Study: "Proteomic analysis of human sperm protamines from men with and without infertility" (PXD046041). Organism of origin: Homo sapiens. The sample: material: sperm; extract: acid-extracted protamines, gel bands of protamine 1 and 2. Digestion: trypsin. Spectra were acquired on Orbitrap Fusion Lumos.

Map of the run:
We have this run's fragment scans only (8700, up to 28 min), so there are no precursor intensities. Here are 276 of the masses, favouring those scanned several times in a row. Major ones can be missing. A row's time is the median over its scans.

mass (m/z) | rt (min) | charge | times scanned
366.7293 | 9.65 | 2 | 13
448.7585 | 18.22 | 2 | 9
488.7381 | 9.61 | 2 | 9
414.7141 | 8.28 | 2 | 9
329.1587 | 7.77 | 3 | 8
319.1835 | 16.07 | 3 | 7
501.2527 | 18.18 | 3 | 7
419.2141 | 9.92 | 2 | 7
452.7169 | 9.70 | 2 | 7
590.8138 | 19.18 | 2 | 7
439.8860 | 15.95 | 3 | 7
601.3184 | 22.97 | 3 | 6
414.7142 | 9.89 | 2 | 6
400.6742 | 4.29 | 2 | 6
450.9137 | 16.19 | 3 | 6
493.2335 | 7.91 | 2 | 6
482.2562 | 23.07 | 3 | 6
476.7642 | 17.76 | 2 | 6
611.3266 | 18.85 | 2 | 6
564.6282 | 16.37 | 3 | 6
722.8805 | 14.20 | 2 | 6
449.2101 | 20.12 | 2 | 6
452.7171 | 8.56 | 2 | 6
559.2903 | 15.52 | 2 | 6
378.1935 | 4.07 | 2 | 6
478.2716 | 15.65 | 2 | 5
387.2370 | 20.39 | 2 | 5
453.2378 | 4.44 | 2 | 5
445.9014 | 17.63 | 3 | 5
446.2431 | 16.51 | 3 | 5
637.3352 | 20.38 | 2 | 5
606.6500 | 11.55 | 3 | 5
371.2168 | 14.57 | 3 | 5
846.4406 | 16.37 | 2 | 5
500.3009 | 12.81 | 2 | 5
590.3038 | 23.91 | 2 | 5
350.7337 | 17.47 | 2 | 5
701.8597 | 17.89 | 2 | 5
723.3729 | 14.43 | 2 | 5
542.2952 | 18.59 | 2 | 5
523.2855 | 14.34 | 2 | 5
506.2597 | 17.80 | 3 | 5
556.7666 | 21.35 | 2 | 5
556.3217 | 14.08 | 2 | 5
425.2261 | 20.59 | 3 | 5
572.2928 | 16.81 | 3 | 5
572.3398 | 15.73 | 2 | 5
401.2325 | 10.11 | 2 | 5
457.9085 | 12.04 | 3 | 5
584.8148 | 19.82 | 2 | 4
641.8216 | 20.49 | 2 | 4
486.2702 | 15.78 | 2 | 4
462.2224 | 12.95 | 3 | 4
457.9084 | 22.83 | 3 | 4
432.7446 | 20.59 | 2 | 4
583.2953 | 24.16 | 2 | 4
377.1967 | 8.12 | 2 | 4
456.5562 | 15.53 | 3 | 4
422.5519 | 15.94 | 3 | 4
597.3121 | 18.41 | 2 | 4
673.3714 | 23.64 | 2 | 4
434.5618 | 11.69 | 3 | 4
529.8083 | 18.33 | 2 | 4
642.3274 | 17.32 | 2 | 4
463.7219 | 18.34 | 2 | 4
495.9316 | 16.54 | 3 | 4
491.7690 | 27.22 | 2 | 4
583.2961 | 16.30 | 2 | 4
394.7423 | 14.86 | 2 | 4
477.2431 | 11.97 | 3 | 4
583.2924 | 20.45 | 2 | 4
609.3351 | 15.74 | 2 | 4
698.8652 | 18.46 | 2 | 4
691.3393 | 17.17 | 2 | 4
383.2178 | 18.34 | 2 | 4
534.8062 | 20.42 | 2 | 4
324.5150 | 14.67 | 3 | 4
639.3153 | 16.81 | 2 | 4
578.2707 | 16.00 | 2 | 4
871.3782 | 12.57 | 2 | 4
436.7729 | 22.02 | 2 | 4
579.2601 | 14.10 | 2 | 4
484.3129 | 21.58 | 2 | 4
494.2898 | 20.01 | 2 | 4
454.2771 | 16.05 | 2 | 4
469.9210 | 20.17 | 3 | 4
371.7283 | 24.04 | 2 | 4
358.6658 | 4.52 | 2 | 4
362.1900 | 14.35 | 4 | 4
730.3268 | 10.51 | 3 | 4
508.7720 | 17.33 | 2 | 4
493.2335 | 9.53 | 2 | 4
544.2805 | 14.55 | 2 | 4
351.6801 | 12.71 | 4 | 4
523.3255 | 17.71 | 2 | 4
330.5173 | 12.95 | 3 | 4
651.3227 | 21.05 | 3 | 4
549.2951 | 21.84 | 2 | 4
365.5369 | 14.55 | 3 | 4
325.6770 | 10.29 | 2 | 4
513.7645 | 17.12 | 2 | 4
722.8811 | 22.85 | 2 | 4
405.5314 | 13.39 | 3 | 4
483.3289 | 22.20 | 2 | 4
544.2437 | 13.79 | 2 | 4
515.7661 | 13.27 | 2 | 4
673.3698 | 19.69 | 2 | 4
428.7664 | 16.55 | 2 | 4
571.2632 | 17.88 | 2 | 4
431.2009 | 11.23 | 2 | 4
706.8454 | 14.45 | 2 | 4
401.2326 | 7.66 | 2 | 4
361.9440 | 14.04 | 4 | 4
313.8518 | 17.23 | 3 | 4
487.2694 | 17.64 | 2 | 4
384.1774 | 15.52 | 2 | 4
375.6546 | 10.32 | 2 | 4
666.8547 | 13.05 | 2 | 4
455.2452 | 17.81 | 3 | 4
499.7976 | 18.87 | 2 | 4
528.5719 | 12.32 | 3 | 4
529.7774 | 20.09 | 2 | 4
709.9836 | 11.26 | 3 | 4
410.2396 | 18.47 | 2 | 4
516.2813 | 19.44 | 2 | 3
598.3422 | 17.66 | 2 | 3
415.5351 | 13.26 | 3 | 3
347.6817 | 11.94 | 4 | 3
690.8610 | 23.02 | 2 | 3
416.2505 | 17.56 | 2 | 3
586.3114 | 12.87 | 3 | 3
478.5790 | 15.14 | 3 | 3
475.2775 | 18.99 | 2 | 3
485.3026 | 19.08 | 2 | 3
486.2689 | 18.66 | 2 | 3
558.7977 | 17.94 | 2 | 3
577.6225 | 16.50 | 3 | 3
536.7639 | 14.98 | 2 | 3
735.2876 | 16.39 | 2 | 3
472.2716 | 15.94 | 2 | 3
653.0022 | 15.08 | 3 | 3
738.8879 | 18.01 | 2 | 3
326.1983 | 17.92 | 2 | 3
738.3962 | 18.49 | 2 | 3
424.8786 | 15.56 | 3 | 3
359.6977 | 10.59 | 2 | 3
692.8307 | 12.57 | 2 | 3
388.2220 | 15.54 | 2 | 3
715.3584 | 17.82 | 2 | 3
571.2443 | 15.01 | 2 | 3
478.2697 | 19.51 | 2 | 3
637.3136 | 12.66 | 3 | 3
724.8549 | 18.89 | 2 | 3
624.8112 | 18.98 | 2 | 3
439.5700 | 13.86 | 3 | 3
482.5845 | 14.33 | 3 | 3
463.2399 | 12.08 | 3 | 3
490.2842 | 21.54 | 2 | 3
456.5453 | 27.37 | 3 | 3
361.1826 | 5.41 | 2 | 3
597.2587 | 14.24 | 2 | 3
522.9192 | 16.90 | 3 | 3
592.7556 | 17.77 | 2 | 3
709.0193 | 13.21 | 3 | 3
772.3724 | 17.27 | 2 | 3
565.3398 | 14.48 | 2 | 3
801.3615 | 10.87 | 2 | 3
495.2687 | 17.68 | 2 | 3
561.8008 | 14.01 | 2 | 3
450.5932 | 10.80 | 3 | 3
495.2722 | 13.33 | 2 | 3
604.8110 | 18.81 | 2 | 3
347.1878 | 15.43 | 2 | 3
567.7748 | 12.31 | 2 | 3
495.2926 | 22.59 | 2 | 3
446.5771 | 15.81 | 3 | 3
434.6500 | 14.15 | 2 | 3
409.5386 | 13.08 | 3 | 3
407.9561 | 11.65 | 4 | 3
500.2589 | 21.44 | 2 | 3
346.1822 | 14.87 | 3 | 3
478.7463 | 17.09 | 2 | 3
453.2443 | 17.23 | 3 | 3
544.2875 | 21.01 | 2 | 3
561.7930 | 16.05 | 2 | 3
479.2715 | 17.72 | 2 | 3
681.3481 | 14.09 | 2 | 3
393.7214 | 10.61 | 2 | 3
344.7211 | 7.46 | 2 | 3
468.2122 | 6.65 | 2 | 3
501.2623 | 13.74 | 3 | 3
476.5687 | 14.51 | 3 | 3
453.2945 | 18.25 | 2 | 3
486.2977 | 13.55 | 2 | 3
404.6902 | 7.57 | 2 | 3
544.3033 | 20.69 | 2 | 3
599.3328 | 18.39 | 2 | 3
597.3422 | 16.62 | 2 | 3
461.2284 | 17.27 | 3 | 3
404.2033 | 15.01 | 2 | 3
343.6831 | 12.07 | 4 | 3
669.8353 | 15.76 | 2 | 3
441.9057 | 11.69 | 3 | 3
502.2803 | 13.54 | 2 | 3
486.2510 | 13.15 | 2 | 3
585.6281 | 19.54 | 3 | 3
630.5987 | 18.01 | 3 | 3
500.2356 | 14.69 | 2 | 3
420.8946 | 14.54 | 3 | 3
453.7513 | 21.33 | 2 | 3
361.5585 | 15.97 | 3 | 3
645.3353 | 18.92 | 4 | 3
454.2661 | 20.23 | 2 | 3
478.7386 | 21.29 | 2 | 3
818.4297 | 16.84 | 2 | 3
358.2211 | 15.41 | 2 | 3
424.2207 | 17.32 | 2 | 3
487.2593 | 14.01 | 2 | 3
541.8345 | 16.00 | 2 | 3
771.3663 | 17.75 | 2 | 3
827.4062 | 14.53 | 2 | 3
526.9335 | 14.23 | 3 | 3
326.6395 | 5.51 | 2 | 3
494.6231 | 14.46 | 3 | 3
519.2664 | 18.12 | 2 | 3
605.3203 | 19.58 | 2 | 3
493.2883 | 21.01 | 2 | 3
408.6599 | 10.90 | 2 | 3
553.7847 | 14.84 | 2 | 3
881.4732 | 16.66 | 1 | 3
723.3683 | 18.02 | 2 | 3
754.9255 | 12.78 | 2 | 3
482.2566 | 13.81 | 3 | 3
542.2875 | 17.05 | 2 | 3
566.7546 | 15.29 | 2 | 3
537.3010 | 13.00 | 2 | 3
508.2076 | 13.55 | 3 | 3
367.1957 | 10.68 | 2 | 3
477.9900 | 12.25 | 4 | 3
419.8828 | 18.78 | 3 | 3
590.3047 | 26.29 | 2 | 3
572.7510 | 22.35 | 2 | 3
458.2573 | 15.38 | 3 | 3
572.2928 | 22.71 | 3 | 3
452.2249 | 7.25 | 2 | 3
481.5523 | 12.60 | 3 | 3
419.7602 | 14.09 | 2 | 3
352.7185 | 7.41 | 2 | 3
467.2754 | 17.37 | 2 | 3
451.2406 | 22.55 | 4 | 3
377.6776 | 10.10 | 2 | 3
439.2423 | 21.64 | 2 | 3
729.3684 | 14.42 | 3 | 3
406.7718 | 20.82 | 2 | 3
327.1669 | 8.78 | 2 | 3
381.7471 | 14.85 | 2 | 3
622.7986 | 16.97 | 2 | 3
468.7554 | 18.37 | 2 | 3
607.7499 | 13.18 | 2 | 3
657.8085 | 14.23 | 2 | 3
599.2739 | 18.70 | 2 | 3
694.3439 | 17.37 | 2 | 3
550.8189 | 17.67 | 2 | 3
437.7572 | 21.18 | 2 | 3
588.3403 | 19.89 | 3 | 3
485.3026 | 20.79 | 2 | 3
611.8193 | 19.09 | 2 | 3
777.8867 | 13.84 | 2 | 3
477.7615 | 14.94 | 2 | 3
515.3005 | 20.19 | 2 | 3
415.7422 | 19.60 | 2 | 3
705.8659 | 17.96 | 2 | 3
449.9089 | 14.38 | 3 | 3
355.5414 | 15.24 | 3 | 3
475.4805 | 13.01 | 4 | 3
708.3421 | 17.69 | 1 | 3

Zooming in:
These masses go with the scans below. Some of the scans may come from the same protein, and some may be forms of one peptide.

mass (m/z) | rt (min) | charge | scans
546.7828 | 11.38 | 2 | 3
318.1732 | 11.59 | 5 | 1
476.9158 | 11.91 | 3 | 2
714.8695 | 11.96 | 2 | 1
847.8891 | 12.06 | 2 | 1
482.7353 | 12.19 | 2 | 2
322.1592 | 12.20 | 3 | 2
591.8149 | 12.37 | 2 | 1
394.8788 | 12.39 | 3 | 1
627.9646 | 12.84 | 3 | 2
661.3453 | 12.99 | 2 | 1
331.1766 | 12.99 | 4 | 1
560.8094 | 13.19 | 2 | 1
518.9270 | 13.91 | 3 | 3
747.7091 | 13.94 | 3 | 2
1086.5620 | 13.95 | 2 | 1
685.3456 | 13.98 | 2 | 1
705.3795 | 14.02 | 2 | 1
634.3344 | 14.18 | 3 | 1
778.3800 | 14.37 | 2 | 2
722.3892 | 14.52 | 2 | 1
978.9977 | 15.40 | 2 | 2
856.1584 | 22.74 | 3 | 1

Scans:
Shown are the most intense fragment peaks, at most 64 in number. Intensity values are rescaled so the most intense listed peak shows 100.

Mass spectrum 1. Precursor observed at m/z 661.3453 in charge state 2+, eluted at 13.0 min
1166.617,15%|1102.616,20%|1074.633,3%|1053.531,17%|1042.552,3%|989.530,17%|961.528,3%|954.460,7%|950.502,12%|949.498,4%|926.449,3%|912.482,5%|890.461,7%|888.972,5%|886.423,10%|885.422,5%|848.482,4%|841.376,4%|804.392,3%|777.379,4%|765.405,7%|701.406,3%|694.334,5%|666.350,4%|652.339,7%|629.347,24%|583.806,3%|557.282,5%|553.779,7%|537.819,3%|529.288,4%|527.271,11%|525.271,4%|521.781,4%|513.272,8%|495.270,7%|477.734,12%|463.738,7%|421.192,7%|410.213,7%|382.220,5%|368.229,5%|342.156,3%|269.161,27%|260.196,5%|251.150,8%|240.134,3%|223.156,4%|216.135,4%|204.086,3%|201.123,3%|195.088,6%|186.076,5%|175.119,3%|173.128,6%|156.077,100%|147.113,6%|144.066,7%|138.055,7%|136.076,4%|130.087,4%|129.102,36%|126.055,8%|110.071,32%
Matched peaks: 156.077 is y1; 110.071 is immonium H; 269.161 is y2; 629.347 is parent-CH4SO²⁺; 1102.616 is b10-CH4SO; 989.530 is b9-CH4SO; 1053.531 is b9; 1166.617 is b10; 477.734 is b8²⁺; 527.271 is b9²⁺; 251.150 is y2-H2O; 553.779 is y9²⁺; 890.461 is b8-CH4SO; 652.339 is parent-H2O²⁺; 410.213 is b4; 765.405 is y6; 954.460 is b8; 421.192 is b7²⁺; 195.088 is internal-GH; 368.229 is y3; 694.334 is b6; 557.282 is b5; 912.482 is y7; 382.220 is a4; 666.350 is a6; 777.379 is b7-CH4SO; 848.482 is y7-CH4SO; 525.271 is y8²⁺; 216.135 is b2; 529.288 is a5; 521.781 is y9-CH4SO²⁺; 841.376 is b7; 583.806 is b10²⁺; 701.406 is y6-CH4SO; 342.156 is internal-GHF; 1042.552 is y9-CH4SO
Possible identities:
* SKGHFHM[+15.9949]IVIH (0.98)
From: Semenogelin-2 (SEMG2, Q02383)

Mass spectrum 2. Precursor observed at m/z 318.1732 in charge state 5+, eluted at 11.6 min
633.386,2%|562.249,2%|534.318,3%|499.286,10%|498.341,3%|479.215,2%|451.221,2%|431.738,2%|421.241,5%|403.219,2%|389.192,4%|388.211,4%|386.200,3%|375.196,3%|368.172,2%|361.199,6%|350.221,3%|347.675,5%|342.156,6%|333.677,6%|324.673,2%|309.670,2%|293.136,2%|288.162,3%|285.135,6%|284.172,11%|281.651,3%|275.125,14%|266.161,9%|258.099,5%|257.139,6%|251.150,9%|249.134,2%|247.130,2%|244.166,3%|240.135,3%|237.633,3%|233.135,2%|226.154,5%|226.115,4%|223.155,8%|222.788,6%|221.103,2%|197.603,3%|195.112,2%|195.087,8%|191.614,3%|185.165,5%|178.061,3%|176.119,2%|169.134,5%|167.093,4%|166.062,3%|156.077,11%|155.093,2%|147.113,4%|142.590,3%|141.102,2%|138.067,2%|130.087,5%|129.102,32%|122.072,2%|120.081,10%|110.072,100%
Matched peaks: 110.072 is immonium H; 129.102 is y1-H2O; 284.172 is y2; 120.081 is immonium F; 266.161 is y2-H2O; 342.156 is internal-GHF; 130.087 is y1-NH3; 347.675 is b6²⁺; 147.113 is y1; 388.211 is internal-IHH; 142.590 is y2²⁺; 350.221 is internal-VIH; 534.318 is y4; 479.215 is internal-GHFH; 403.219 is y3-H2O; 633.386 is y5
Possible identities:
* SKGHFHM[+15.9949]IVIHHK (0.90)
From: Semenogelin-2 (SEMG2, Q02383)

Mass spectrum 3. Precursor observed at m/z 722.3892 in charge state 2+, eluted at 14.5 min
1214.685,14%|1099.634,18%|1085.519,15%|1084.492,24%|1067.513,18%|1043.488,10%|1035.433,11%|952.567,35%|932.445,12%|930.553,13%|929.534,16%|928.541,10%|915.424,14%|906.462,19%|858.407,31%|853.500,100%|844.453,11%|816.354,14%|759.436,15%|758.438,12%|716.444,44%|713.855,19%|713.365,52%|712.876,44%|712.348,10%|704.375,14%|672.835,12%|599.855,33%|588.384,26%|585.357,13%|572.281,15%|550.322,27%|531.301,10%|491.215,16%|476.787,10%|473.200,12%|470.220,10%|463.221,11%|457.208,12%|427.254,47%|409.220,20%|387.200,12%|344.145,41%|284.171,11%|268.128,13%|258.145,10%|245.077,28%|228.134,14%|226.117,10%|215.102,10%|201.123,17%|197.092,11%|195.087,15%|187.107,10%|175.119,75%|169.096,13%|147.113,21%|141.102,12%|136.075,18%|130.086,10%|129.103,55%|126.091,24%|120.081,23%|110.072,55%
Matched peaks: 853.500 is y7; 175.119 is y1; 110.072 is immonium H; 427.254 is y7²⁺; 716.444 is y6; 344.145 is b3; 952.567 is y8; 599.855 is y10²⁺; 245.077 is b2; 550.322 is y9²⁺; 588.384 is y5; 120.081 is immonium F; 1099.634 is y9; 491.215 is b4; 473.200 is b4-H2O; 463.221 is a4; 476.787 is y8²⁺; 215.102 is internal-DV; 187.107 is internal-DV-CO
Possible identities:
* EDVFVHQTAIKR isolated at M+1 (0.99)
From: Y-box-binding protein 2 (YBX2, Q9Y2T7)

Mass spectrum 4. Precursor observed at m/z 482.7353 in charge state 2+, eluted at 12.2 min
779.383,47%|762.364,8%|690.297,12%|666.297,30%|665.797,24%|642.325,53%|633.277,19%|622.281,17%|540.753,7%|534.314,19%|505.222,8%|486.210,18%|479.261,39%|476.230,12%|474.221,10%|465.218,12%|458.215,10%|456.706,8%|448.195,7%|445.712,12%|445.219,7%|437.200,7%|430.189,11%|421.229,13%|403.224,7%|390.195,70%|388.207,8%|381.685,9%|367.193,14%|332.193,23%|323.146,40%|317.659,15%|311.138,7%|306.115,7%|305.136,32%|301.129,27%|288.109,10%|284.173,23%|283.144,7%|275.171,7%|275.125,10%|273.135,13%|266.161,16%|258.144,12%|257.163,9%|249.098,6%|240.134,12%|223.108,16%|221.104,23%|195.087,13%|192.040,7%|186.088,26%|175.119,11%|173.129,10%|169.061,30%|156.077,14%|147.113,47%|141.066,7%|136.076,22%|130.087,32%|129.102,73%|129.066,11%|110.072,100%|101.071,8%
Matched peaks: 110.072 is immonium H; 129.102 is y1-H2O; 390.195 is y6²⁺; 642.325 is y5; 779.383 is y6; 147.113 is y1; 323.146 is b3; 479.261 is y4; 305.136 is b3-H2O; 130.087 is y1-NH3; 169.061 is b2-NH3; 301.129 is internal-HY; 186.088 is b2; 332.193 is y3; 136.076 is immonium Y; 633.277 is b5; 486.210 is b4; 273.135 is internal-HY-CO; 445.712 is y7-NH3²⁺; 690.297 is b6; 240.134 is y4²⁺; 258.144 is y2-NH3; 474.221 is parent-NH3²⁺; 458.215 is a4; 381.685 is y6-NH3²⁺; 257.163 is y2-H2O; 762.364 is y6-NH3; 101.071 is immonium Q; 505.222 is internal-HYFG; 448.195 is internal-HYF; 283.144 is internal-YF-CO; 275.171 is y2; 311.138 is internal-YF
Possible identities:
* GQHYFGQK (0.99)
From: Semenogelin-2 (SEMG2, Q02383)

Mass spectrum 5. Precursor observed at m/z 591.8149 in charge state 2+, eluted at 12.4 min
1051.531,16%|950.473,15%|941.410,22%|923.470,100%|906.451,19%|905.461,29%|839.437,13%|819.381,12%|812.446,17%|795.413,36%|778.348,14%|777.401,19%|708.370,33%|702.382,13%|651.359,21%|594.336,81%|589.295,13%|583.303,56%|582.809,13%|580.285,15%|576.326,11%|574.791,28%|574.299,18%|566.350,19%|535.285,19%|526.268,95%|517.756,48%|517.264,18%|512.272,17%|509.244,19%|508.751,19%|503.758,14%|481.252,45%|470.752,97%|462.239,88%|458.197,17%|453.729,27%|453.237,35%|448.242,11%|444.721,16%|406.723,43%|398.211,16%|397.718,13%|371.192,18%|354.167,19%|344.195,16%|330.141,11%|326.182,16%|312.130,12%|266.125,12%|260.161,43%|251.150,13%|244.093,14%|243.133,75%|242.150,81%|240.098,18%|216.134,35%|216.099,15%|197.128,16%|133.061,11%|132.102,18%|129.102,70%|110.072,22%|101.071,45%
Matched peaks: 923.470 is b9; 526.268 is b10²⁺; 462.239 is b9²⁺; 242.150 is y2-H2O; 594.336 is b5; 243.133 is y2-NH3; 583.303 is parent-NH3²⁺; 517.756 is b10-NH3²⁺; 481.252 is b4; 101.071 is immonium Q; 260.161 is y2; 795.413 is b8; 216.134 is b2; 453.237 is b9-H2O²⁺; 905.461 is b9-H2O; 453.729 is b9-NH3²⁺; 110.072 is immonium H; 651.359 is b6; 777.401 is b8-H2O; 906.451 is b9-NH3; 132.102 is y1; 371.192 is y3-NH3; 517.264 is b10-H2O²⁺; 344.195 is b3; 1051.531 is b10; 398.211 is b8²⁺; 326.182 is b6²⁺; 950.473 is y9-NH3; 216.099 is internal-SQ; 702.382 is y7; 582.809 is parent-H2O²⁺; 839.437 is y8; 589.295 is y6; 251.150 is internal-HL; 266.125 is internal-QH; 330.141 is internal-GGSQ; 576.326 is b5-H2O
Possible identities:
* SKQHLGGSQQL (0.99)
From: Semenogelin-2 (SEMG2, Q02383)

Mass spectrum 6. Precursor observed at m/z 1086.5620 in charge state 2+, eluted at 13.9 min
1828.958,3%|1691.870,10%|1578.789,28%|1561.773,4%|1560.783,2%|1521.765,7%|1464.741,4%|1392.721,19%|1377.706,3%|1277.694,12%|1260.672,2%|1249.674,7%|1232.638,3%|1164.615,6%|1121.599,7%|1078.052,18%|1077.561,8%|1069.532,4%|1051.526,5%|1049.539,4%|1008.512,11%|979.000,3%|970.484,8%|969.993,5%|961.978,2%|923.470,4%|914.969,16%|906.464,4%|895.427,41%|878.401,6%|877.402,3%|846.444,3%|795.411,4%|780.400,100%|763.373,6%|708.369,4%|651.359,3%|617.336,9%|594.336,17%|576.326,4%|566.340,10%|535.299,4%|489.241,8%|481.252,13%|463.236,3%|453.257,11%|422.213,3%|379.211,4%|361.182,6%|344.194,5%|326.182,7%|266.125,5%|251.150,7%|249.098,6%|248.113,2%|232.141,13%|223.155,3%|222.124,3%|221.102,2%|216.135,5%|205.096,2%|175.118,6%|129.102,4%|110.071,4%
Compared with scan 5, this peptide measures about 989.49 Da heavier. Recurring here: that scan's b2, b3, b4, b5, b6, b8, b9 and b10. Moved by the same mass: scan 5's y1 to 1121.599 (y9 here), y6 to 1578.789 (y14 here), y7 to 1691.870 (y15 here).
Matched peaks: 780.400 is y6; 895.427 is y7; 1578.789 is y14; 1392.721 is b13; 1078.052 is parent-NH3²⁺; 594.336 is b5; 914.969 is y16²⁺; 481.252 is b4; 232.141 is y2; 1277.694 is b12; 1008.512 is y8; 453.257 is a4; 1691.870 is y15; 566.340 is a5; 617.336 is y5; 970.484 is y17-NH3²⁺; 1077.561 is parent-H2O²⁺; 489.241 is y4; 326.182 is b3-H2O; 1521.765 is y13; 1121.599 is y9; 251.150 is internal-HL; 1164.615 is b11; 878.401 is y7-NH3; 361.182 is y3; 175.118 is y1; 763.373 is y6-NH3; 266.125 is internal-QH; 969.993 is y17-H2O²⁺; 344.194 is b3; 1051.526 is b10; 216.135 is b2; 379.211 is internal-QHL; 906.464 is b16²⁺; 923.470 is b9; 110.071 is immonium H; 1561.773 is y14-NH3; 576.326 is b5-H2O; 795.411 is b8; 1464.741 is y12; 651.359 is b6; 1232.638 is y10-NH3; 1377.706 is y11; 463.236 is b4-H2O; 223.155 is internal-HL-CO; 979.000 is y17²⁺; 846.444 is y15²⁺; 1560.783 is y14-H2O; 1260.672 is b12-NH3; 961.978 is b17-H2O²⁺
Possible identities:
* SKQHLGGSQQLLN[+0.9840]YKQEGR (0.99)
From: Semenogelin-2 (SEMG2, Q02383)

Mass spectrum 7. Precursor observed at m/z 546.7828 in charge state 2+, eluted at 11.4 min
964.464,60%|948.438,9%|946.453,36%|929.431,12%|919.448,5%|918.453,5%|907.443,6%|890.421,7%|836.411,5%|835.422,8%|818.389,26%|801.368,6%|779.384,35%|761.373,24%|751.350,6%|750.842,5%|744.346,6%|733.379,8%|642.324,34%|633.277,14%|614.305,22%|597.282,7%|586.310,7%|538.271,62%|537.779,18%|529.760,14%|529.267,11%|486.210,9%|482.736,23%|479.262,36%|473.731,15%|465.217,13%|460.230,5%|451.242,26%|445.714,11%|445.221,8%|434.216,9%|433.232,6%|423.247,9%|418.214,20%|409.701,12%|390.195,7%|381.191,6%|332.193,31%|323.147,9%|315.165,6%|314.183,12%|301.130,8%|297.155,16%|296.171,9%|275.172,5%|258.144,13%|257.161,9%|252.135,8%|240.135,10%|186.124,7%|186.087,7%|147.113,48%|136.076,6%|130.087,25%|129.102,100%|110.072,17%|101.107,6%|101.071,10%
Compared with scan 4, the neutral mass is about 128.09 Da heavier. Shared peaks include scan 4's y1, y2, y3, y4, y4²⁺, y5, y6 and y6²⁺. Shifted by that mass: scan 4's b2 to 314.183 (b3 here), b3 to 451.242 (b4 here), b4 to 614.305 (b5 here), b5 to 761.373 (b6 here), b6 to 818.389 (b7 here).
Matched peaks: 129.102 is y1-H2O; 538.271 is parent-NH3²⁺; 964.464 is y8; 147.113 is y1; 479.262 is y4; 946.453 is b8; 779.384 is y6; 642.324 is y5; 332.193 is y3; 451.242 is b4; 818.389 is b7; 130.087 is y1-NH3; 761.373 is b6; 482.736 is y8²⁺; 614.305 is b5; 537.779 is parent-H2O²⁺; 110.072 is immonium H; 297.155 is b3-NH3; 473.731 is b8²⁺; 465.217 is b8-NH3²⁺; 258.144 is y2-NH3; 409.701 is b7²⁺; 929.431 is b8-NH3; 314.183 is b3; 445.714 is y7-NH3²⁺; 240.135 is y4²⁺; 101.071 is immonium Q; 486.210 is internal-GQHY; 296.171 is b3-H2O; 257.161 is y2-H2O; 323.147 is internal-GQH; 423.247 is a4; 434.216 is b4-NH3; 733.379 is a6; 301.130 is internal-HY; 597.282 is b5-NH3; 186.124 is b2; 390.195 is y6²⁺; 890.421 is y7-NH3; 186.087 is internal-GQ; 586.310 is a5; 744.346 is b6-NH3; 907.443 is y7; 315.165 is y3-NH3; 381.191 is b6²⁺; 101.107 is a1; 433.232 is b4-H2O; 801.368 is b7-NH3; 136.076 is immonium Y; 275.172 is y2; 919.448 is a8 iso1; 918.453 is a8
Possible identities:
* KGQHYFGQK (0.99)
From: Semenogelin-2 (SEMG2, Q02383)

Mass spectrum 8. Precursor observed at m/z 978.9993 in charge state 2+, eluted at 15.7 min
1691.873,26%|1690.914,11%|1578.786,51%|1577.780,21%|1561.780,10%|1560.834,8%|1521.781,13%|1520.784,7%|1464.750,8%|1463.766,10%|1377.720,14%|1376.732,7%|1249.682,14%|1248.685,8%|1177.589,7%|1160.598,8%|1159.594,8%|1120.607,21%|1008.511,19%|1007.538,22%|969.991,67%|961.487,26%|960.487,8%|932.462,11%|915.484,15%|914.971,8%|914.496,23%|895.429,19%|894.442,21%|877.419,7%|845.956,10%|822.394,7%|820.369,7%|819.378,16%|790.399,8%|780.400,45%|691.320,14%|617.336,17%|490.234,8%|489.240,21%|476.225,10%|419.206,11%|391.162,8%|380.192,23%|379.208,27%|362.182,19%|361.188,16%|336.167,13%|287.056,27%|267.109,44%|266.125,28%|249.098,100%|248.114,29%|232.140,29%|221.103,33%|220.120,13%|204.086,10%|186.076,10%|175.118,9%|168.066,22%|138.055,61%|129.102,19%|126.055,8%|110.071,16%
Against scan 6, this peptide measures about 215.13 Da lighter. Recurring here: that scan's y5, y6, y11, y12, y13, y14, y15 and y16²⁺. Shifted by that mass: that scan's b4 to 266.125 (b2 here), b5 to 379.208 (b3 here), b13 to 1177.589 (b11 here).
Matched peaks: 249.098 is b2-NH3; 969.991 is parent-H2O²⁺; 1578.786 is y14; 780.400 is y6; 248.114 is b2-H2O; 232.140 is y2; 266.125 is b2; 379.208 is b3; 1691.873 is y15; 1007.538 is y8; 894.442 is y7; 1120.607 is y9; 489.240 is y4; 362.182 is b3-NH3; 617.336 is y5; 819.378 is b8-H2O; 361.188 is y3; 110.071 is immonium H; 691.320 is b7-H2O; 1377.720 is y11; 1521.781 is y13; 932.462 is b9-H2O; 419.206 is b4-NH3; 476.225 is b5-NH3; 1561.780 is y14-NH3; 175.118 is y1; 1464.750 is y12; 914.971 is y16²⁺; 790.399 is b14-NH3²⁺; 1160.598 is b11-H2O iso1; 1159.594 is b11-H2O; 1248.685 is y10; 877.419 is y7-NH3; 1177.589 is b11; 820.369 is b8-NH3
Possible identities:
* QHLGGSQ[+0.9840]QLLNYKQEGR (0.65)
* Q[+0.9840]HLGGSQQLLNYKQEGR (0.10)
* QHLGGSQQ[+0.9840]LLNYKQEGR (0.05)
From: Semenogelin-2 (SEMG2, Q02383), if the peptide is right

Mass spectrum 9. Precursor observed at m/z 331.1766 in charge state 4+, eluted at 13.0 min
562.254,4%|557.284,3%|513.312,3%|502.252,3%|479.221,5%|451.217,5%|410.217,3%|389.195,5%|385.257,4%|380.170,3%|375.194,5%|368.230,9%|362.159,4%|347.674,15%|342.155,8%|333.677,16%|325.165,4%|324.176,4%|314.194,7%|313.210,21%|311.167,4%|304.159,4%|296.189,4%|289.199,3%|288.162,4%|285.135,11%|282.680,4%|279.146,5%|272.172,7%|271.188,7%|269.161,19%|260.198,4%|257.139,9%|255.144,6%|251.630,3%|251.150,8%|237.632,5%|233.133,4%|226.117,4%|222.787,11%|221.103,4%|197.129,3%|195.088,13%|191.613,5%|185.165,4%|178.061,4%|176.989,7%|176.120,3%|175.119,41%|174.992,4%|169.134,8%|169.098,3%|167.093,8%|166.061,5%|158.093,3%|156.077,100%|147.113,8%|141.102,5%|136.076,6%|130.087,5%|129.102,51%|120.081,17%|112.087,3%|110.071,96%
Same neutral mass as scan 1, in a different charge state and at about the same time. The peaks in common include that scan's b4, b5, y1, y2 and y3.
Matched peaks: 156.077 is y1; 110.071 is immonium H; 269.161 is y2; 120.081 is immonium F; 347.674 is b6²⁺; 195.088 is internal-GH; 285.135 is internal-HF; 368.230 is y3; 257.139 is internal-HF-CO; 342.155 is internal-GHF; 251.150 is y2-H2O; 167.093 is internal-GH-CO; 255.144 is b3-H2O; 279.146 is b5²⁺; 557.284 is b5; 410.217 is b4
Possible identities:
* SKGHFHM[+15.9949]IVIH (0.98)
From: Semenogelin-2 (SEMG2, Q02383)

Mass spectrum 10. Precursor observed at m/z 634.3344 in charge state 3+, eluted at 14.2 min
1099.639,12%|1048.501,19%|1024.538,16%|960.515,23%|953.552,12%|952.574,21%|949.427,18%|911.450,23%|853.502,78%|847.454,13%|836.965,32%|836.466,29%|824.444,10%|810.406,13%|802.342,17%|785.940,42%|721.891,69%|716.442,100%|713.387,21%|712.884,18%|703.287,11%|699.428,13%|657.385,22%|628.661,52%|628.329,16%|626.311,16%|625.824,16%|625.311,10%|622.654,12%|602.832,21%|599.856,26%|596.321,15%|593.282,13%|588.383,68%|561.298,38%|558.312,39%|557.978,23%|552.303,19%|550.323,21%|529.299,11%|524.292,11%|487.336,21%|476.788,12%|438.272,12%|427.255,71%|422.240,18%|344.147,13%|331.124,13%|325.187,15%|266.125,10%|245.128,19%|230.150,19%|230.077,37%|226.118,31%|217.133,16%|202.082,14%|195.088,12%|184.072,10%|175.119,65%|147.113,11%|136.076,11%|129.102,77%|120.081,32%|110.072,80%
Matched peaks: 716.442 is y6; 110.072 is immonium H; 853.502 is y7; 427.255 is y7²⁺; 721.891 is y12²⁺; 588.383 is y5; 175.119 is y1; 628.661 is parent-NH3³⁺; 785.940 is y13²⁺; 558.312 is y14³⁺ iso1; 230.077 is b2; 120.081 is immonium F; 836.965 is y14²⁺ iso1; 836.466 is y14²⁺; 599.856 is y10²⁺; 557.978 is y14³⁺; 487.336 is y4; 952.574 is y8; 550.323 is y9²⁺; 713.387 is y12-H2O²⁺ iso1; 1048.501 is b9; 230.150 is internal-TK; 949.427 is b8; 712.884 is y12-H2O²⁺; 628.329 is parent-H2O³⁺; 596.321 is y15³⁺; 202.082 is a2; 593.282 is b10²⁺; 344.147 is internal-EDV; 331.124 is b3; 476.788 is y8²⁺; 1099.639 is y9; 524.292 is y13³⁺; 703.287 is b6; 266.125 is internal-HQ
Possible identities:
* NDTKEDVFVHQTAIKR (0.99)
From: Y-box-binding protein 2 (YBX2, Q9Y2T7)

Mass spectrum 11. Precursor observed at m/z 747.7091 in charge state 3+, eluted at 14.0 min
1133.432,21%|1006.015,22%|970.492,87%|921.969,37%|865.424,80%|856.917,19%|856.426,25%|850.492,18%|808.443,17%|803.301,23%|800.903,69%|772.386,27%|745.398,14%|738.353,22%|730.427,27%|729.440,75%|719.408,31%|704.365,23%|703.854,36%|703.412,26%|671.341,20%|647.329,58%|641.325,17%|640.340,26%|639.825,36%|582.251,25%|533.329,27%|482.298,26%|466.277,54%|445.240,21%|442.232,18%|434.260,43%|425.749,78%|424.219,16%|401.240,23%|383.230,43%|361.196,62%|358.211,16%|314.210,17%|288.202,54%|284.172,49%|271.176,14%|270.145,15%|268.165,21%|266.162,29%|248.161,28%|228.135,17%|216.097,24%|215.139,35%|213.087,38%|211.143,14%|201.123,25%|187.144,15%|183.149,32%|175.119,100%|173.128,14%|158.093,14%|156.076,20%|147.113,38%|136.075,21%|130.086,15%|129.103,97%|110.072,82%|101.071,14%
Matched peaks: 175.119 is y1; 970.492 is y17²⁺; 110.072 is immonium H; 865.424 is y15²⁺; 425.749 is y7²⁺; 800.903 is y14²⁺; 647.329 is y17³⁺; 466.277 is y4; 383.230 is internal-TAPL; 213.087 is b2-H2O; 921.969 is y16²⁺; 639.825 is y11²⁺; 703.854 is y12²⁺; 772.386 is y13²⁺; 856.426 is y15-H2O²⁺; 1006.015 is y18²⁺; 856.917 is y15-NH3²⁺; 850.492 is y7; 641.325 is b6; 270.145 is internal-TAP; 158.093 is y1-NH3; 101.071 is immonium Q
Possible identities:
* ETAPLEGHQQQGDERVPPPR (0.90)
From: Y-box-binding protein 2 (YBX2, Q9Y2T7)

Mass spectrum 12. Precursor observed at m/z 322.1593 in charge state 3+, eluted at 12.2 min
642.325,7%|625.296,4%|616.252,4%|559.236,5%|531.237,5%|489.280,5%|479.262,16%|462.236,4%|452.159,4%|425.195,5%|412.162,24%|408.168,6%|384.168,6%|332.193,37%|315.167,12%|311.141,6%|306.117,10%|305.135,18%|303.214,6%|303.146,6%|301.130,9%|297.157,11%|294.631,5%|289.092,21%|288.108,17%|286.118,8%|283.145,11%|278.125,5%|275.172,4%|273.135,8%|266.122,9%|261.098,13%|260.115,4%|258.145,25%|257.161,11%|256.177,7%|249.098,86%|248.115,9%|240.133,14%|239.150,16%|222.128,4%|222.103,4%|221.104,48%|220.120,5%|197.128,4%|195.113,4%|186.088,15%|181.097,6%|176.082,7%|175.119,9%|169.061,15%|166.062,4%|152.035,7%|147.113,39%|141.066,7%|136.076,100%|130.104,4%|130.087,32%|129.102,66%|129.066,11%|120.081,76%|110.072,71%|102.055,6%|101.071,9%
Same neutral mass as scan 4, at another charge and at about the same time. Recurring here: scan 4's b2, y1, y2, y3, y4, y4²⁺ and y5.
Matched peaks: 136.076 is immonium Y; 120.081 is immonium F; 110.072 is immonium H; 129.102 is y1-H2O; 147.113 is y1; 332.193 is y3; 130.087 is y1-NH3; 258.145 is y2-NH3; 305.135 is b3-H2O; 479.262 is y4; 186.088 is b2; 169.061 is b2-NH3; 240.133 is y4²⁺; 315.167 is y3-NH3; 283.145 is internal-YF-CO; 257.161 is y2-H2O; 306.117 is b3-NH3; 101.071 is immonium Q; 301.130 is internal-HY; 273.135 is internal-HY-CO; 642.325 is y5; 311.141 is internal-YF; 616.252 is b5-NH3; 462.236 is y4-NH3; 130.104 is y1-H2O iso1; 625.296 is y5-NH3; 275.172 is y2
Possible identities:
* GQHYFGQK (0.99)
From: Semenogelin-2 (SEMG2, Q02383)

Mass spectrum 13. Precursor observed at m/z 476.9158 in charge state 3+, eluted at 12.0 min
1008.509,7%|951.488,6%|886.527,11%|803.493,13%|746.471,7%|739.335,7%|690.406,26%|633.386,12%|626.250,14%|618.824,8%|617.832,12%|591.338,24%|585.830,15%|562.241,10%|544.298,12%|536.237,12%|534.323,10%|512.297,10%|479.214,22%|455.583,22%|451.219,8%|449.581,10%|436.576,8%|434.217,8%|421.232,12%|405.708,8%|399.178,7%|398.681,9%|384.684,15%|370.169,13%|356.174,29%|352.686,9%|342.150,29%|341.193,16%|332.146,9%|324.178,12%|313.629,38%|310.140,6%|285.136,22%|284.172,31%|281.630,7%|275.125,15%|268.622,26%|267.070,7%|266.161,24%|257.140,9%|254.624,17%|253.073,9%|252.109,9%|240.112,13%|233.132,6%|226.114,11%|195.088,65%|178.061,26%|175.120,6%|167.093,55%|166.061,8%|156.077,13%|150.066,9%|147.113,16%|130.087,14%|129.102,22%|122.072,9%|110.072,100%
Matched peaks: 110.072 is immonium H; 195.088 is b2; 167.093 is a2; 313.629 is b5²⁺; 284.172 is y2; 690.406 is y5; 591.338 is y4; 266.161 is y2-H2O; 455.583 is parent-CH4SO³⁺; 285.136 is internal-HF; 129.102 is y1-H2O; 479.214 is b4; 147.113 is y1; 585.830 is y9-CH4SO²⁺; 130.087 is y1-NH3; 626.250 is b5; 370.169 is b6²⁺; 240.112 is b4²⁺; 803.493 is y6; 544.298 is y8²⁺; 617.832 is y9²⁺; 886.527 is y7-CH4SO; 512.297 is y8-CH4SO²⁺; 332.146 is internal-H[+57.0215]H; 257.140 is internal-HF-CO; 451.219 is a4; 739.335 is b6; 951.488 is b8
Possible identities:
* GHFHM[+15.9949]IVIH[+57.0215]HK (0.35)
* GHFHM[+15.9949]IVIHH[+57.0215]K (0.05)
From: Semenogelin-2 (SEMG2, Q02383), if the peptide is right

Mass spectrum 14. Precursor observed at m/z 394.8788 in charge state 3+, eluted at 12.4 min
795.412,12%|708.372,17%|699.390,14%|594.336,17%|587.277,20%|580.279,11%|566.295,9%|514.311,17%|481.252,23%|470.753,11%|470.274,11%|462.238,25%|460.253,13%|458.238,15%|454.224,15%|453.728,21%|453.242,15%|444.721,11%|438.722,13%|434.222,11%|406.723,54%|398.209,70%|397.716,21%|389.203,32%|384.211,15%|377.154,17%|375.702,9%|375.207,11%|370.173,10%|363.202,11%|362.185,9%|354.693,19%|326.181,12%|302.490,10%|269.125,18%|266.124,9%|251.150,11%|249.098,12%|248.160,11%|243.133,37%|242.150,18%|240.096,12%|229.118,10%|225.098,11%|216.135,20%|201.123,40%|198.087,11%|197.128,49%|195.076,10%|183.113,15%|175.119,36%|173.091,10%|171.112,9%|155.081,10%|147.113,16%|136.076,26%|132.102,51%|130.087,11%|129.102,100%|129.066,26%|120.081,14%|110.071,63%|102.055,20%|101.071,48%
Same neutral mass as scan 5, at another charge and at about the same time. Shared peaks include that scan's b2, b4, b5, b6²⁺, b8, b8²⁺, b9²⁺ and y1.
Matched peaks: 398.209 is b8²⁺; 110.071 is immonium H; 132.102 is y1; 101.071 is immonium Q; 243.133 is y2-NH3; 389.203 is parent-NH3³⁺; 462.238 is b9²⁺; 481.252 is b4; 453.728 is b9-NH3²⁺; 216.135 is b2; 354.693 is b7²⁺; 242.150 is y2-H2O; 594.336 is b5; 708.372 is b7; 326.181 is b6²⁺; 795.412 is b8
Possible identities:
* SKQHLGGSQQL (0.99)
From: Semenogelin-2 (SEMG2, Q02383)

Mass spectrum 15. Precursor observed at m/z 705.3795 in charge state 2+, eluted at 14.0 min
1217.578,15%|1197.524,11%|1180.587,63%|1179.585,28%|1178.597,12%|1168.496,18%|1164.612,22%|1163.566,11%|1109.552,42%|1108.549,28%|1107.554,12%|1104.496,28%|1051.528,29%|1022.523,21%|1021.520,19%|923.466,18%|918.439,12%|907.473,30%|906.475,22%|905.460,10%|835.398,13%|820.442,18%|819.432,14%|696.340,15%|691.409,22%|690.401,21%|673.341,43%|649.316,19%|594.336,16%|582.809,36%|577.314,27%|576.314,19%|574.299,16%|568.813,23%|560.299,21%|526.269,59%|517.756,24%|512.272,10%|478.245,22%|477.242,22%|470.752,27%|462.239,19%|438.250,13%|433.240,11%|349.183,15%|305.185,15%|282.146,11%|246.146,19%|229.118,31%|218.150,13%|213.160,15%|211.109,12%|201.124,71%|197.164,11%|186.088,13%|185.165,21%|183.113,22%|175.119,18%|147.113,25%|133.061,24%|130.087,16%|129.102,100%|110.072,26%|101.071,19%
Against scan 5, this peptide measures about 227.13 Da heavier. Recurring here: that scan's b5, b9, b9²⁺, b10 and b10²⁺.
Matched peaks: 526.269 is b10²⁺; 582.809 is b11²⁺; 229.118 is y2-NH3; 1051.528 is b10; 577.314 is b5-NH3; 110.072 is immonium H; 133.061 is y1; 517.756 is b10-NH3²⁺; 1164.612 is b11; 101.071 is immonium Q; 462.239 is b9²⁺; 246.146 is y2; 923.466 is b9; 594.336 is b5; 574.299 is b11-NH3²⁺; 905.460 is b9-H2O
Possible identities:
* SKQHLGGSQQLLN (0.70)
From: Semenogelin-2 (SEMG2, Q02383), if the peptide is right

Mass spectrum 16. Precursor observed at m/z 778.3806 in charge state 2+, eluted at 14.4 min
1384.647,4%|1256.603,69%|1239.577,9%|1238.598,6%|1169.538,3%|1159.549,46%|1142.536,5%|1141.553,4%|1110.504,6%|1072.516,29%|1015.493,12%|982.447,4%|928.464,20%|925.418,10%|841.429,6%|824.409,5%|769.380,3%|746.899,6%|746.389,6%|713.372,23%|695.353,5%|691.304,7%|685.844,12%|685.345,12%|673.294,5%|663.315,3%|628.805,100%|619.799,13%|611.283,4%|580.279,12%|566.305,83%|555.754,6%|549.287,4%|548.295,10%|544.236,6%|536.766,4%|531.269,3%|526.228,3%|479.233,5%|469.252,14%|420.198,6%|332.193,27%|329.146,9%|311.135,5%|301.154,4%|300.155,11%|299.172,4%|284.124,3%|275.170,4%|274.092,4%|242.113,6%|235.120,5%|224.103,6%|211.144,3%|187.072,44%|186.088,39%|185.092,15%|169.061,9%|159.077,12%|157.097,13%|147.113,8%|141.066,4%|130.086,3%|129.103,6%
Matched peaks: 628.805 is y12²⁺; 566.305 is y5; 1256.603 is y12; 1159.549 is y11; 187.072 is b2; 186.088 is internal-GQ; 1072.516 is y10; 332.193 is y3; 713.372 is y6; 928.464 is y8; 185.092 is internal-PS; 469.252 is y4; 157.097 is internal-PS-CO; 619.799 is y12-H2O²⁺; 1015.493 is y9; 159.077 is a2; 685.844 is y13²⁺ iso1; 580.279 is y11²⁺; 685.345 is y13²⁺; 300.155 is b3; 169.061 is b2-H2O; 1239.577 is y12-NH3; 329.146 is internal-PSGS; 147.113 is y1; 129.103 is y1-H2O; 224.103 is internal-PSG-H2O; 420.198 is internal-PHGQ; 1238.598 is y12-H2O; 242.113 is internal-PSG; 544.236 is internal-PSGSSQ; 841.429 is y7; 824.409 is y7-NH3; 235.120 is internal-PH; 536.766 is y10²⁺; 275.170 is y2; 130.086 is y1-NH3; 211.144 is internal-LP; 769.380 is parent-H2O²⁺
Possible identities:
* GQ[+0.9840]LPSGSSQFPHGQK (0.70)
* GQLPSGSSQFPHGQK isolated at M+1 (0.20)
From: Semenogelin-2 (SEMG2, Q02383)

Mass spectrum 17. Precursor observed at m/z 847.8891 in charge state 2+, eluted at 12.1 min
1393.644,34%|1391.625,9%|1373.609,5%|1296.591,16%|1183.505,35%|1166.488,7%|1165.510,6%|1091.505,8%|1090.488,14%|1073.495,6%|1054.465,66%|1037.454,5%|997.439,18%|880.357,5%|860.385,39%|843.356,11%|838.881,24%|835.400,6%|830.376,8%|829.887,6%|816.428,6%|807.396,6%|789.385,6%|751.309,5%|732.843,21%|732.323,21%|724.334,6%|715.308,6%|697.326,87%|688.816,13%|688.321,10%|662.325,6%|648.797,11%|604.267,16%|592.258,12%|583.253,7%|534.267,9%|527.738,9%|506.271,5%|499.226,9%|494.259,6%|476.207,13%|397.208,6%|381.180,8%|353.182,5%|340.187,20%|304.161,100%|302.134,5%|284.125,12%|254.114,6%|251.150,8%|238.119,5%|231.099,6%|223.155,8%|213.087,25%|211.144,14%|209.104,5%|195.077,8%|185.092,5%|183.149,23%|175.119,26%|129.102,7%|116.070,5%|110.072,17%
Relative to scan 11, the neutral mass is about 546.34 Da lighter. The peaks in common include that scan's y1. Moved by the same mass, divided by the ion's charge: that scan's y13²⁺ to 499.226 (y8²⁺ here), y14²⁺ to 527.738 (y9²⁺ here), y15²⁺ to 592.258 (y10²⁺ here), y16²⁺ to 648.797 (y11²⁺ here), y17²⁺ to 697.326 (y12²⁺ here).
Matched peaks: 304.161 is y2; 697.326 is y12²⁺; 1054.465 is y9; 860.385 is y7; 1183.505 is y10; 1393.644 is y12; 175.119 is y1; 213.087 is b2-H2O; 838.881 is parent-H2O²⁺; 183.149 is internal-PL-CO; 732.323 is y6; 732.843 is y13²⁺; 340.187 is internal-PLE; 997.439 is y8; 110.072 is immonium H; 604.267 is y5; 1296.591 is y11; 211.144 is internal-PL; 688.816 is y12-NH3²⁺; 476.207 is y4; 592.258 is y10²⁺; 284.125 is b3-H2O; 843.356 is y7-NH3; 648.797 is y11²⁺; 688.321 is y12-H2O²⁺; 534.267 is internal-PLEGH; 499.226 is y8²⁺; 1391.625 is b13; 527.738 is y9²⁺; 1091.505 is b10; 381.180 is b4-H2O; 1166.488 is y10-NH3; 583.253 is y10-H2O²⁺; 835.400 is b8; 715.308 is y6-NH3; 807.396 is a8; 662.325 is internal-PLEGHQ; 231.099 is b2; 397.208 is internal-PLEG; 1073.495 is b10-H2O; 724.334 is y13-NH3²⁺; 494.259 is b5-H2O; 1165.510 is y10-H2O; 1373.609 is b13-H2O; 302.134 is b3
Possible identities:
* ETAPLEGHQQQGDER (0.99)
From: Y-box-binding protein 2 (YBX2, Q9Y2T7)

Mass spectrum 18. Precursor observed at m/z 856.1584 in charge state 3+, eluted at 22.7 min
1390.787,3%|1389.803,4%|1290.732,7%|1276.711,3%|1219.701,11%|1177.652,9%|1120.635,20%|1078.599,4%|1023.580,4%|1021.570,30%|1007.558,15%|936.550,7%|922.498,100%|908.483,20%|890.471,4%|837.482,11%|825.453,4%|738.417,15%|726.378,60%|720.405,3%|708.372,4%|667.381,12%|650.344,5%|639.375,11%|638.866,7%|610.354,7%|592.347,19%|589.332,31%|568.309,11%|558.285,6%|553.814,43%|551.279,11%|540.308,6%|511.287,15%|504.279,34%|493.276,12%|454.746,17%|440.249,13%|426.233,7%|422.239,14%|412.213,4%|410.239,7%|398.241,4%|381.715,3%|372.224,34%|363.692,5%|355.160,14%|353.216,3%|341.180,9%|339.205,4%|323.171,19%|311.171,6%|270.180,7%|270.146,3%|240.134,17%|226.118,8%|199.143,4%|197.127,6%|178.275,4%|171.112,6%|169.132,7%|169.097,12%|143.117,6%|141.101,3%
Matched peaks: 922.498 is y9; 726.378 is y7; 372.224 is y3; 1021.570 is b12; 1120.635 is y11; 592.347 is b7-H2O; 240.134 is internal-PAA; 511.287 is b6; 422.239 is internal-PVPAG; 355.160 is internal-EPQ; 440.249 is internal-PAATV; 169.097 is internal-PA; 493.276 is b6-H2O; 1219.701 is y12; 551.279 is internal-PVPAGE; 341.180 is internal-PAAT; 1177.652 is b14; 226.118 is internal-PQ; 1290.732 is y13; 410.239 is b5; 270.180 is internal-VVA; 169.132 is internal-VP-CO; 610.354 is b7; 171.112 is b2; 143.117 is a2; 197.127 is internal-VP; 558.285 is y5; 363.692 is y7²⁺; 1078.599 is b13; 1389.803 is y14; 339.205 is b4; 825.453 is y8; 199.143 is internal-VV; 708.372 is y7-H2O; 1276.711 is b15; 141.101 is internal-PA-CO; 270.146 is internal-PAT
Possible identities:
* AVPAATVPATAAGVVAVVVPVPAGEPQK (0.99)
From: Y-box-binding protein 2 (YBX2, Q9Y2T7)

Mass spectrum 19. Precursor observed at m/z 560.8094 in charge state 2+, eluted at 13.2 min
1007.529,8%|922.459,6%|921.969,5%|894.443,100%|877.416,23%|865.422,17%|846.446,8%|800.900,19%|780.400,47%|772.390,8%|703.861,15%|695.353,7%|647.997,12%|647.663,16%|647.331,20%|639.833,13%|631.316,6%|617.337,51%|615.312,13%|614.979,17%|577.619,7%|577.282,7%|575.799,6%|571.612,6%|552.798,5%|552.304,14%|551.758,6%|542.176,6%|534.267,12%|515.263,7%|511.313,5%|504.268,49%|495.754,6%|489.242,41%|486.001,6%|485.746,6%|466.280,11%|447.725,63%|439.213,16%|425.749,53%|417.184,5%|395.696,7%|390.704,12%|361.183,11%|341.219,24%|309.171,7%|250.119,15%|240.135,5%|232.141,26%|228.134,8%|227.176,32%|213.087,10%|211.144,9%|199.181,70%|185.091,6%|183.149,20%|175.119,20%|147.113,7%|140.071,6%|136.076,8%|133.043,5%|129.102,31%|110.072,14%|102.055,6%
Compared with scan 6, this peptide measures about 1051.51 Da lighter. The peaks in common include scan 6's y1, y2, y3, y4, y5 and y6. Shifted by that mass: scan 6's b13 to 341.219 (b3 here).
Matched peaks: 894.443 is y7; 199.181 is a2; 447.725 is y7²⁺; 617.337 is y5; 504.268 is y8²⁺; 780.400 is y6; 489.242 is y4; 227.176 is b2; 232.141 is y2; 341.219 is b3; 877.416 is y7-NH3; 175.119 is y1; 439.213 is y7-NH3²⁺; 534.267 is internal-NYKQ; 390.704 is y6²⁺; 361.183 is y3; 228.134 is internal-LN; 136.076 is immonium Y; 1007.529 is y8; 309.171 is y5²⁺; 102.055 is immonium E; 495.754 is y8-NH3²⁺
Possible identities:
* LLNYKQEGR (0.99)
From: Semenogelin-2 (SEMG2, Q02383)

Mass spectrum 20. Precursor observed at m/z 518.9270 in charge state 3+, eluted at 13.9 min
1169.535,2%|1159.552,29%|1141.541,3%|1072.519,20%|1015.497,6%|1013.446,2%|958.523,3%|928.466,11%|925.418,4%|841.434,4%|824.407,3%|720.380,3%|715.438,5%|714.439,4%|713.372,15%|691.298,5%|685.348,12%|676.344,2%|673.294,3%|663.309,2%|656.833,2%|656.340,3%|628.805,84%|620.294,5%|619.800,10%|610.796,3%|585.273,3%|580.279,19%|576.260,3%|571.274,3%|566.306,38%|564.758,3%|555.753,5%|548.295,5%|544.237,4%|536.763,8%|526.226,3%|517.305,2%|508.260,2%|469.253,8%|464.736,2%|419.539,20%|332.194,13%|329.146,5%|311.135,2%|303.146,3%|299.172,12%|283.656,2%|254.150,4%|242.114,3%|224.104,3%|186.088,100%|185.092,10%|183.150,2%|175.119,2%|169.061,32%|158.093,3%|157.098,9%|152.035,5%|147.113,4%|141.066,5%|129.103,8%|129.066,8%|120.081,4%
Matched peaks: 186.088 is b2; 628.805 is y12²⁺; 566.306 is y5; 169.061 is b2-NH3; 1159.552 is y11; 1072.519 is y10; 419.539 is y12³⁺; 580.279 is y11²⁺; 713.372 is y6; 332.194 is y3; 685.348 is y13²⁺; 299.172 is b3; 928.466 is y8; 619.800 is y12-H2O²⁺; 185.092 is internal-PS; 157.098 is internal-PS-CO; 536.763 is y10²⁺; 129.103 is y1-H2O; 469.253 is y4; 1015.497 is y9; 620.294 is y12-NH3²⁺; 329.146 is internal-PSGS; 147.113 is y1; 544.237 is internal-PSGSSQ; 841.434 is y7; 120.081 is immonium F; 242.114 is internal-PSG; 571.274 is y11-H2O²⁺; 224.104 is internal-PSG-H2O; 824.407 is y7-NH3; 158.093 is a2; 1141.541 is y11-H2O; 464.736 is y8²⁺; 283.656 is y5²⁺; 676.344 is y13-H2O²⁺
Possible identities:
* GQLPSGSSQFPHGQK (0.99)
From: Semenogelin-2 (SEMG2, Q02383)

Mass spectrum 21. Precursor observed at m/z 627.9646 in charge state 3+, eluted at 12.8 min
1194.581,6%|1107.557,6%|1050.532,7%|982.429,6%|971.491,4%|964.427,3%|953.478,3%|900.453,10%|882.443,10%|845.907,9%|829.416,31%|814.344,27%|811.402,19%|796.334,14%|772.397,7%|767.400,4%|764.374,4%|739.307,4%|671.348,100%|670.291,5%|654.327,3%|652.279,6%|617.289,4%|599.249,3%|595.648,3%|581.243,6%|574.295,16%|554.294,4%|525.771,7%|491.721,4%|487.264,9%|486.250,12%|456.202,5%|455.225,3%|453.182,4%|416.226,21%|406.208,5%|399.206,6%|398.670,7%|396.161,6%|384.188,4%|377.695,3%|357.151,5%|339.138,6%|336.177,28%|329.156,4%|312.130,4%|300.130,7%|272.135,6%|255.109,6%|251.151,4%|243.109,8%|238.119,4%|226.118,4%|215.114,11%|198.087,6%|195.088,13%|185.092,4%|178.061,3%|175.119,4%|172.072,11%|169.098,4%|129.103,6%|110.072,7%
Matched peaks: 671.348 is y7; 829.416 is y9; 336.177 is y7²⁺; 814.344 is b13; 416.226 is y4; 811.402 is y9-H2O; 574.295 is y6; 796.334 is b13-H2O; 486.250 is y11²⁺; 172.072 is b3; 215.114 is a4; 882.443 is y10-H2O; 900.453 is y10; 487.264 is y5; 243.109 is b4; 525.771 is y12-H2O²⁺; 300.130 is b5; 1050.532 is y12-H2O; 772.397 is y8; 982.429 is b15; 652.279 is b11-H2O; 581.243 is b10-H2O; 339.138 is b6-H2O; 1194.581 is y14-H2O; 272.135 is a5; 396.161 is b7-H2O; 1107.557 is y13-H2O; 406.208 is y9-H2O²⁺; 670.291 is b11; 357.151 is b6; 971.491 is y11; 169.098 is internal-PA; 453.182 is b8-H2O; 739.307 is b12-H2O; 329.156 is a6; 175.119 is y1; 185.092 is internal-PS; 226.118 is internal-GPA; 654.327 is y7-NH3; 599.249 is b10; 964.427 is b15-H2O; 377.695 is y8-H2O²⁺; 953.478 is y11-H2O
Possible identities:
* GGGAGGGGGAASGPAAGTPSAPGSR (0.99)
From: Y-box-binding protein 2 (YBX2, Q9Y2T7)

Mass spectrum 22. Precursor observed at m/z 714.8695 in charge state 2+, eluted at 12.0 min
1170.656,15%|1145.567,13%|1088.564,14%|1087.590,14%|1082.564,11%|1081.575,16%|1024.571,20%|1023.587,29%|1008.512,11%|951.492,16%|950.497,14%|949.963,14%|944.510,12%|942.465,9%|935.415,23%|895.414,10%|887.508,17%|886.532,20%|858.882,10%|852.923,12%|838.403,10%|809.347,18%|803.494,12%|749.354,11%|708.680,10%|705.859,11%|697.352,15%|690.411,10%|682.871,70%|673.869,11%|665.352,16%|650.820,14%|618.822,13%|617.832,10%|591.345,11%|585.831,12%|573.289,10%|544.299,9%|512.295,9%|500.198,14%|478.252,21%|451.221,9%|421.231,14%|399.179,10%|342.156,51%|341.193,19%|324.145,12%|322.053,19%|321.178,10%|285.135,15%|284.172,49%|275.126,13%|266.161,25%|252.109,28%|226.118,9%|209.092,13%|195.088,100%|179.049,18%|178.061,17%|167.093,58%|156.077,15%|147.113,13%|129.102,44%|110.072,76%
Matched peaks: 195.088 is b2; 110.072 is immonium H; 682.871 is parent-CH4SO²⁺; 167.093 is a2; 342.156 is b3; 284.172 is y2; 129.102 is y1-H2O; 1023.587 is y8-CH4SO; 266.161 is y2-H2O; 478.252 is y3; 886.532 is y7-CH4SO; 951.492 is b8; 1081.575 is b9-CH4SO; 285.135 is internal-HF; 1170.656 is y9-CH4SO; 1087.590 is y8; 147.113 is y1; 1145.567 is b9; 803.494 is y6; 324.145 is b3-H2O; 585.831 is y9-CH4SO²⁺; 705.859 is parent-H2O²⁺; 591.345 is y4; 617.832 is y9²⁺; 573.289 is b9²⁺; 690.411 is y5; 838.403 is b7; 544.299 is y8²⁺; 512.295 is y8-CH4SO²⁺
Possible identities:
* GHFHM[+15.9949]IVIH[+57.0215]HK (0.70)
From: Semenogelin-2 (SEMG2, Q02383), if the peptide is right

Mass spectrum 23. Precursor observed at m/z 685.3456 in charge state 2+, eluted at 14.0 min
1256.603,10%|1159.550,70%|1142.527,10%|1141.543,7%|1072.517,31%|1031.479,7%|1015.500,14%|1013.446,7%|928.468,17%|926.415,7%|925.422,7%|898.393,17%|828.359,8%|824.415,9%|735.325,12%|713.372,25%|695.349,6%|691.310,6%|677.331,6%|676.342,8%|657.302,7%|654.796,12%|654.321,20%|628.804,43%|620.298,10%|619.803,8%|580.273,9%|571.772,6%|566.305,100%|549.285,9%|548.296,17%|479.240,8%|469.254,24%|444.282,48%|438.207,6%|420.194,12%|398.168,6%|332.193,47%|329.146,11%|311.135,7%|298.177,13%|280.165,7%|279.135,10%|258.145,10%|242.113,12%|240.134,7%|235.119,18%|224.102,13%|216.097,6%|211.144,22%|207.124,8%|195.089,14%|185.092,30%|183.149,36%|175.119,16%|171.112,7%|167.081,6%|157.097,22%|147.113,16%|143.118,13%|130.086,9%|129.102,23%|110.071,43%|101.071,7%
Compared with scan 20, this peptide measures about 185.08 Da lighter. Recurring here: that scan's y5, y6, y8, y9, y10, y11, y11²⁺ and y12²⁺.
Matched peaks: 566.305 is y5; 1159.550 is y11; 332.193 is y3; 628.804 is y12²⁺; 110.071 is immonium H; 183.149 is a2; 1072.517 is y10; 185.092 is internal-PS; 713.372 is y6; 469.254 is y4; 129.102 is y1-H2O; 211.144 is b2; 157.097 is internal-PS-CO; 235.119 is internal-PH; 928.468 is y8; 147.113 is y1; 1015.500 is y9; 195.089 is internal-HG; 224.102 is internal-PSG-H2O; 298.177 is b3; 242.113 is internal-PSG; 329.146 is internal-PSGS; 620.298 is y12-NH3²⁺; 1256.603 is y12; 258.145 is y2-NH3; 1142.527 is y11-NH3; 580.273 is y11²⁺; 130.086 is y1-NH3; 619.803 is y12-H2O²⁺; 207.124 is internal-PH-CO; 676.342 is parent-H2O²⁺; 280.165 is b3-H2O; 101.071 is immonium Q; 1141.543 is y11-H2O; 216.097 is internal-SQ; 167.081 is internal-PS-H2O
Possible identities:
* LPSGSSQFPHGQK (0.99)
From: Semenogelin-2 (SEMG2, Q02383)

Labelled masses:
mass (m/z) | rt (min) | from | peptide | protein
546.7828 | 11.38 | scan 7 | KGQHYFGQK | SEMG2
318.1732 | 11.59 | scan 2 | SKGHFHM[+15.9949]IVIHHK | SEMG2
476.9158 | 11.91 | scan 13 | GHFHM[+15.9949]IVIH[+57.0215]HK (only a guess) | SEMG2, if the peptide is right
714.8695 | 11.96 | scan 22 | GHFHM[+15.9949]IVIH[+57.0215]HK (uncertain) | SEMG2, if the peptide is right
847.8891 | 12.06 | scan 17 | ETAPLEGHQQQGDER | YBX2
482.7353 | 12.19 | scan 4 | GQHYFGQK | SEMG2
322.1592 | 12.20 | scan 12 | GQHYFGQK | SEMG2
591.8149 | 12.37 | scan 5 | SKQHLGGSQQL | SEMG2
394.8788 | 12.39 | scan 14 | SKQHLGGSQQL | SEMG2
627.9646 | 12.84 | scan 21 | GGGAGGGGGAASGPAAGTPSAPGSR | YBX2
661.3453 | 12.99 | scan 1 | SKGHFHM[+15.9949]IVIH | SEMG2
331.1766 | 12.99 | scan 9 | SKGHFHM[+15.9949]IVIH | SEMG2
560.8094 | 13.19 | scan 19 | LLNYKQEGR | SEMG2
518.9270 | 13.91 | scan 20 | GQLPSGSSQFPHGQK | SEMG2
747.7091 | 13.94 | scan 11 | ETAPLEGHQQQGDERVPPPR | YBX2
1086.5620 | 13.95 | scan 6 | SKQHLGGSQQLLN[+0.9840]YKQEGR | SEMG2
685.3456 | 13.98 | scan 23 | LPSGSSQFPHGQK | SEMG2
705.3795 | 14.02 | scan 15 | SKQHLGGSQQLLN (uncertain) | SEMG2, if the peptide is right
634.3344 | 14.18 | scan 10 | NDTKEDVFVHQTAIKR | YBX2
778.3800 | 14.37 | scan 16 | GQ[+0.9840]LPSGSSQFPHGQK (uncertain) | SEMG2
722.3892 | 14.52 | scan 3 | EDVFVHQTAIKR isolated at M+1 | YBX2
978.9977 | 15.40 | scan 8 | QHLGGSQ[+0.9840]QLLNYKQEGR (uncertain) | SEMG2, if the peptide is right
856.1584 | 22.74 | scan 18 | AVPAATVPATAAGVVAVVVPVPAGEPQK | YBX2

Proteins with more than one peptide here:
- Scans 1, 2, 4, 5, 6, 7, 9, 12, 14, 16, 19, 20 and 23: 9 peptides of Semenogelin-2 (SEMG2, Q02383). These scans cover residues 30-52, 96-114 and 119-131 of its 582 residues. Scans 8, 13, 15 and 22 may belong here too.
- Scans 3, 10, 11, 17, 18 and 21: 6 peptides of Y-box-binding protein 2 (YBX2, Q9Y2T7). These scans cover residues 12-64, 113-128 and 257-276 of its 364 residues.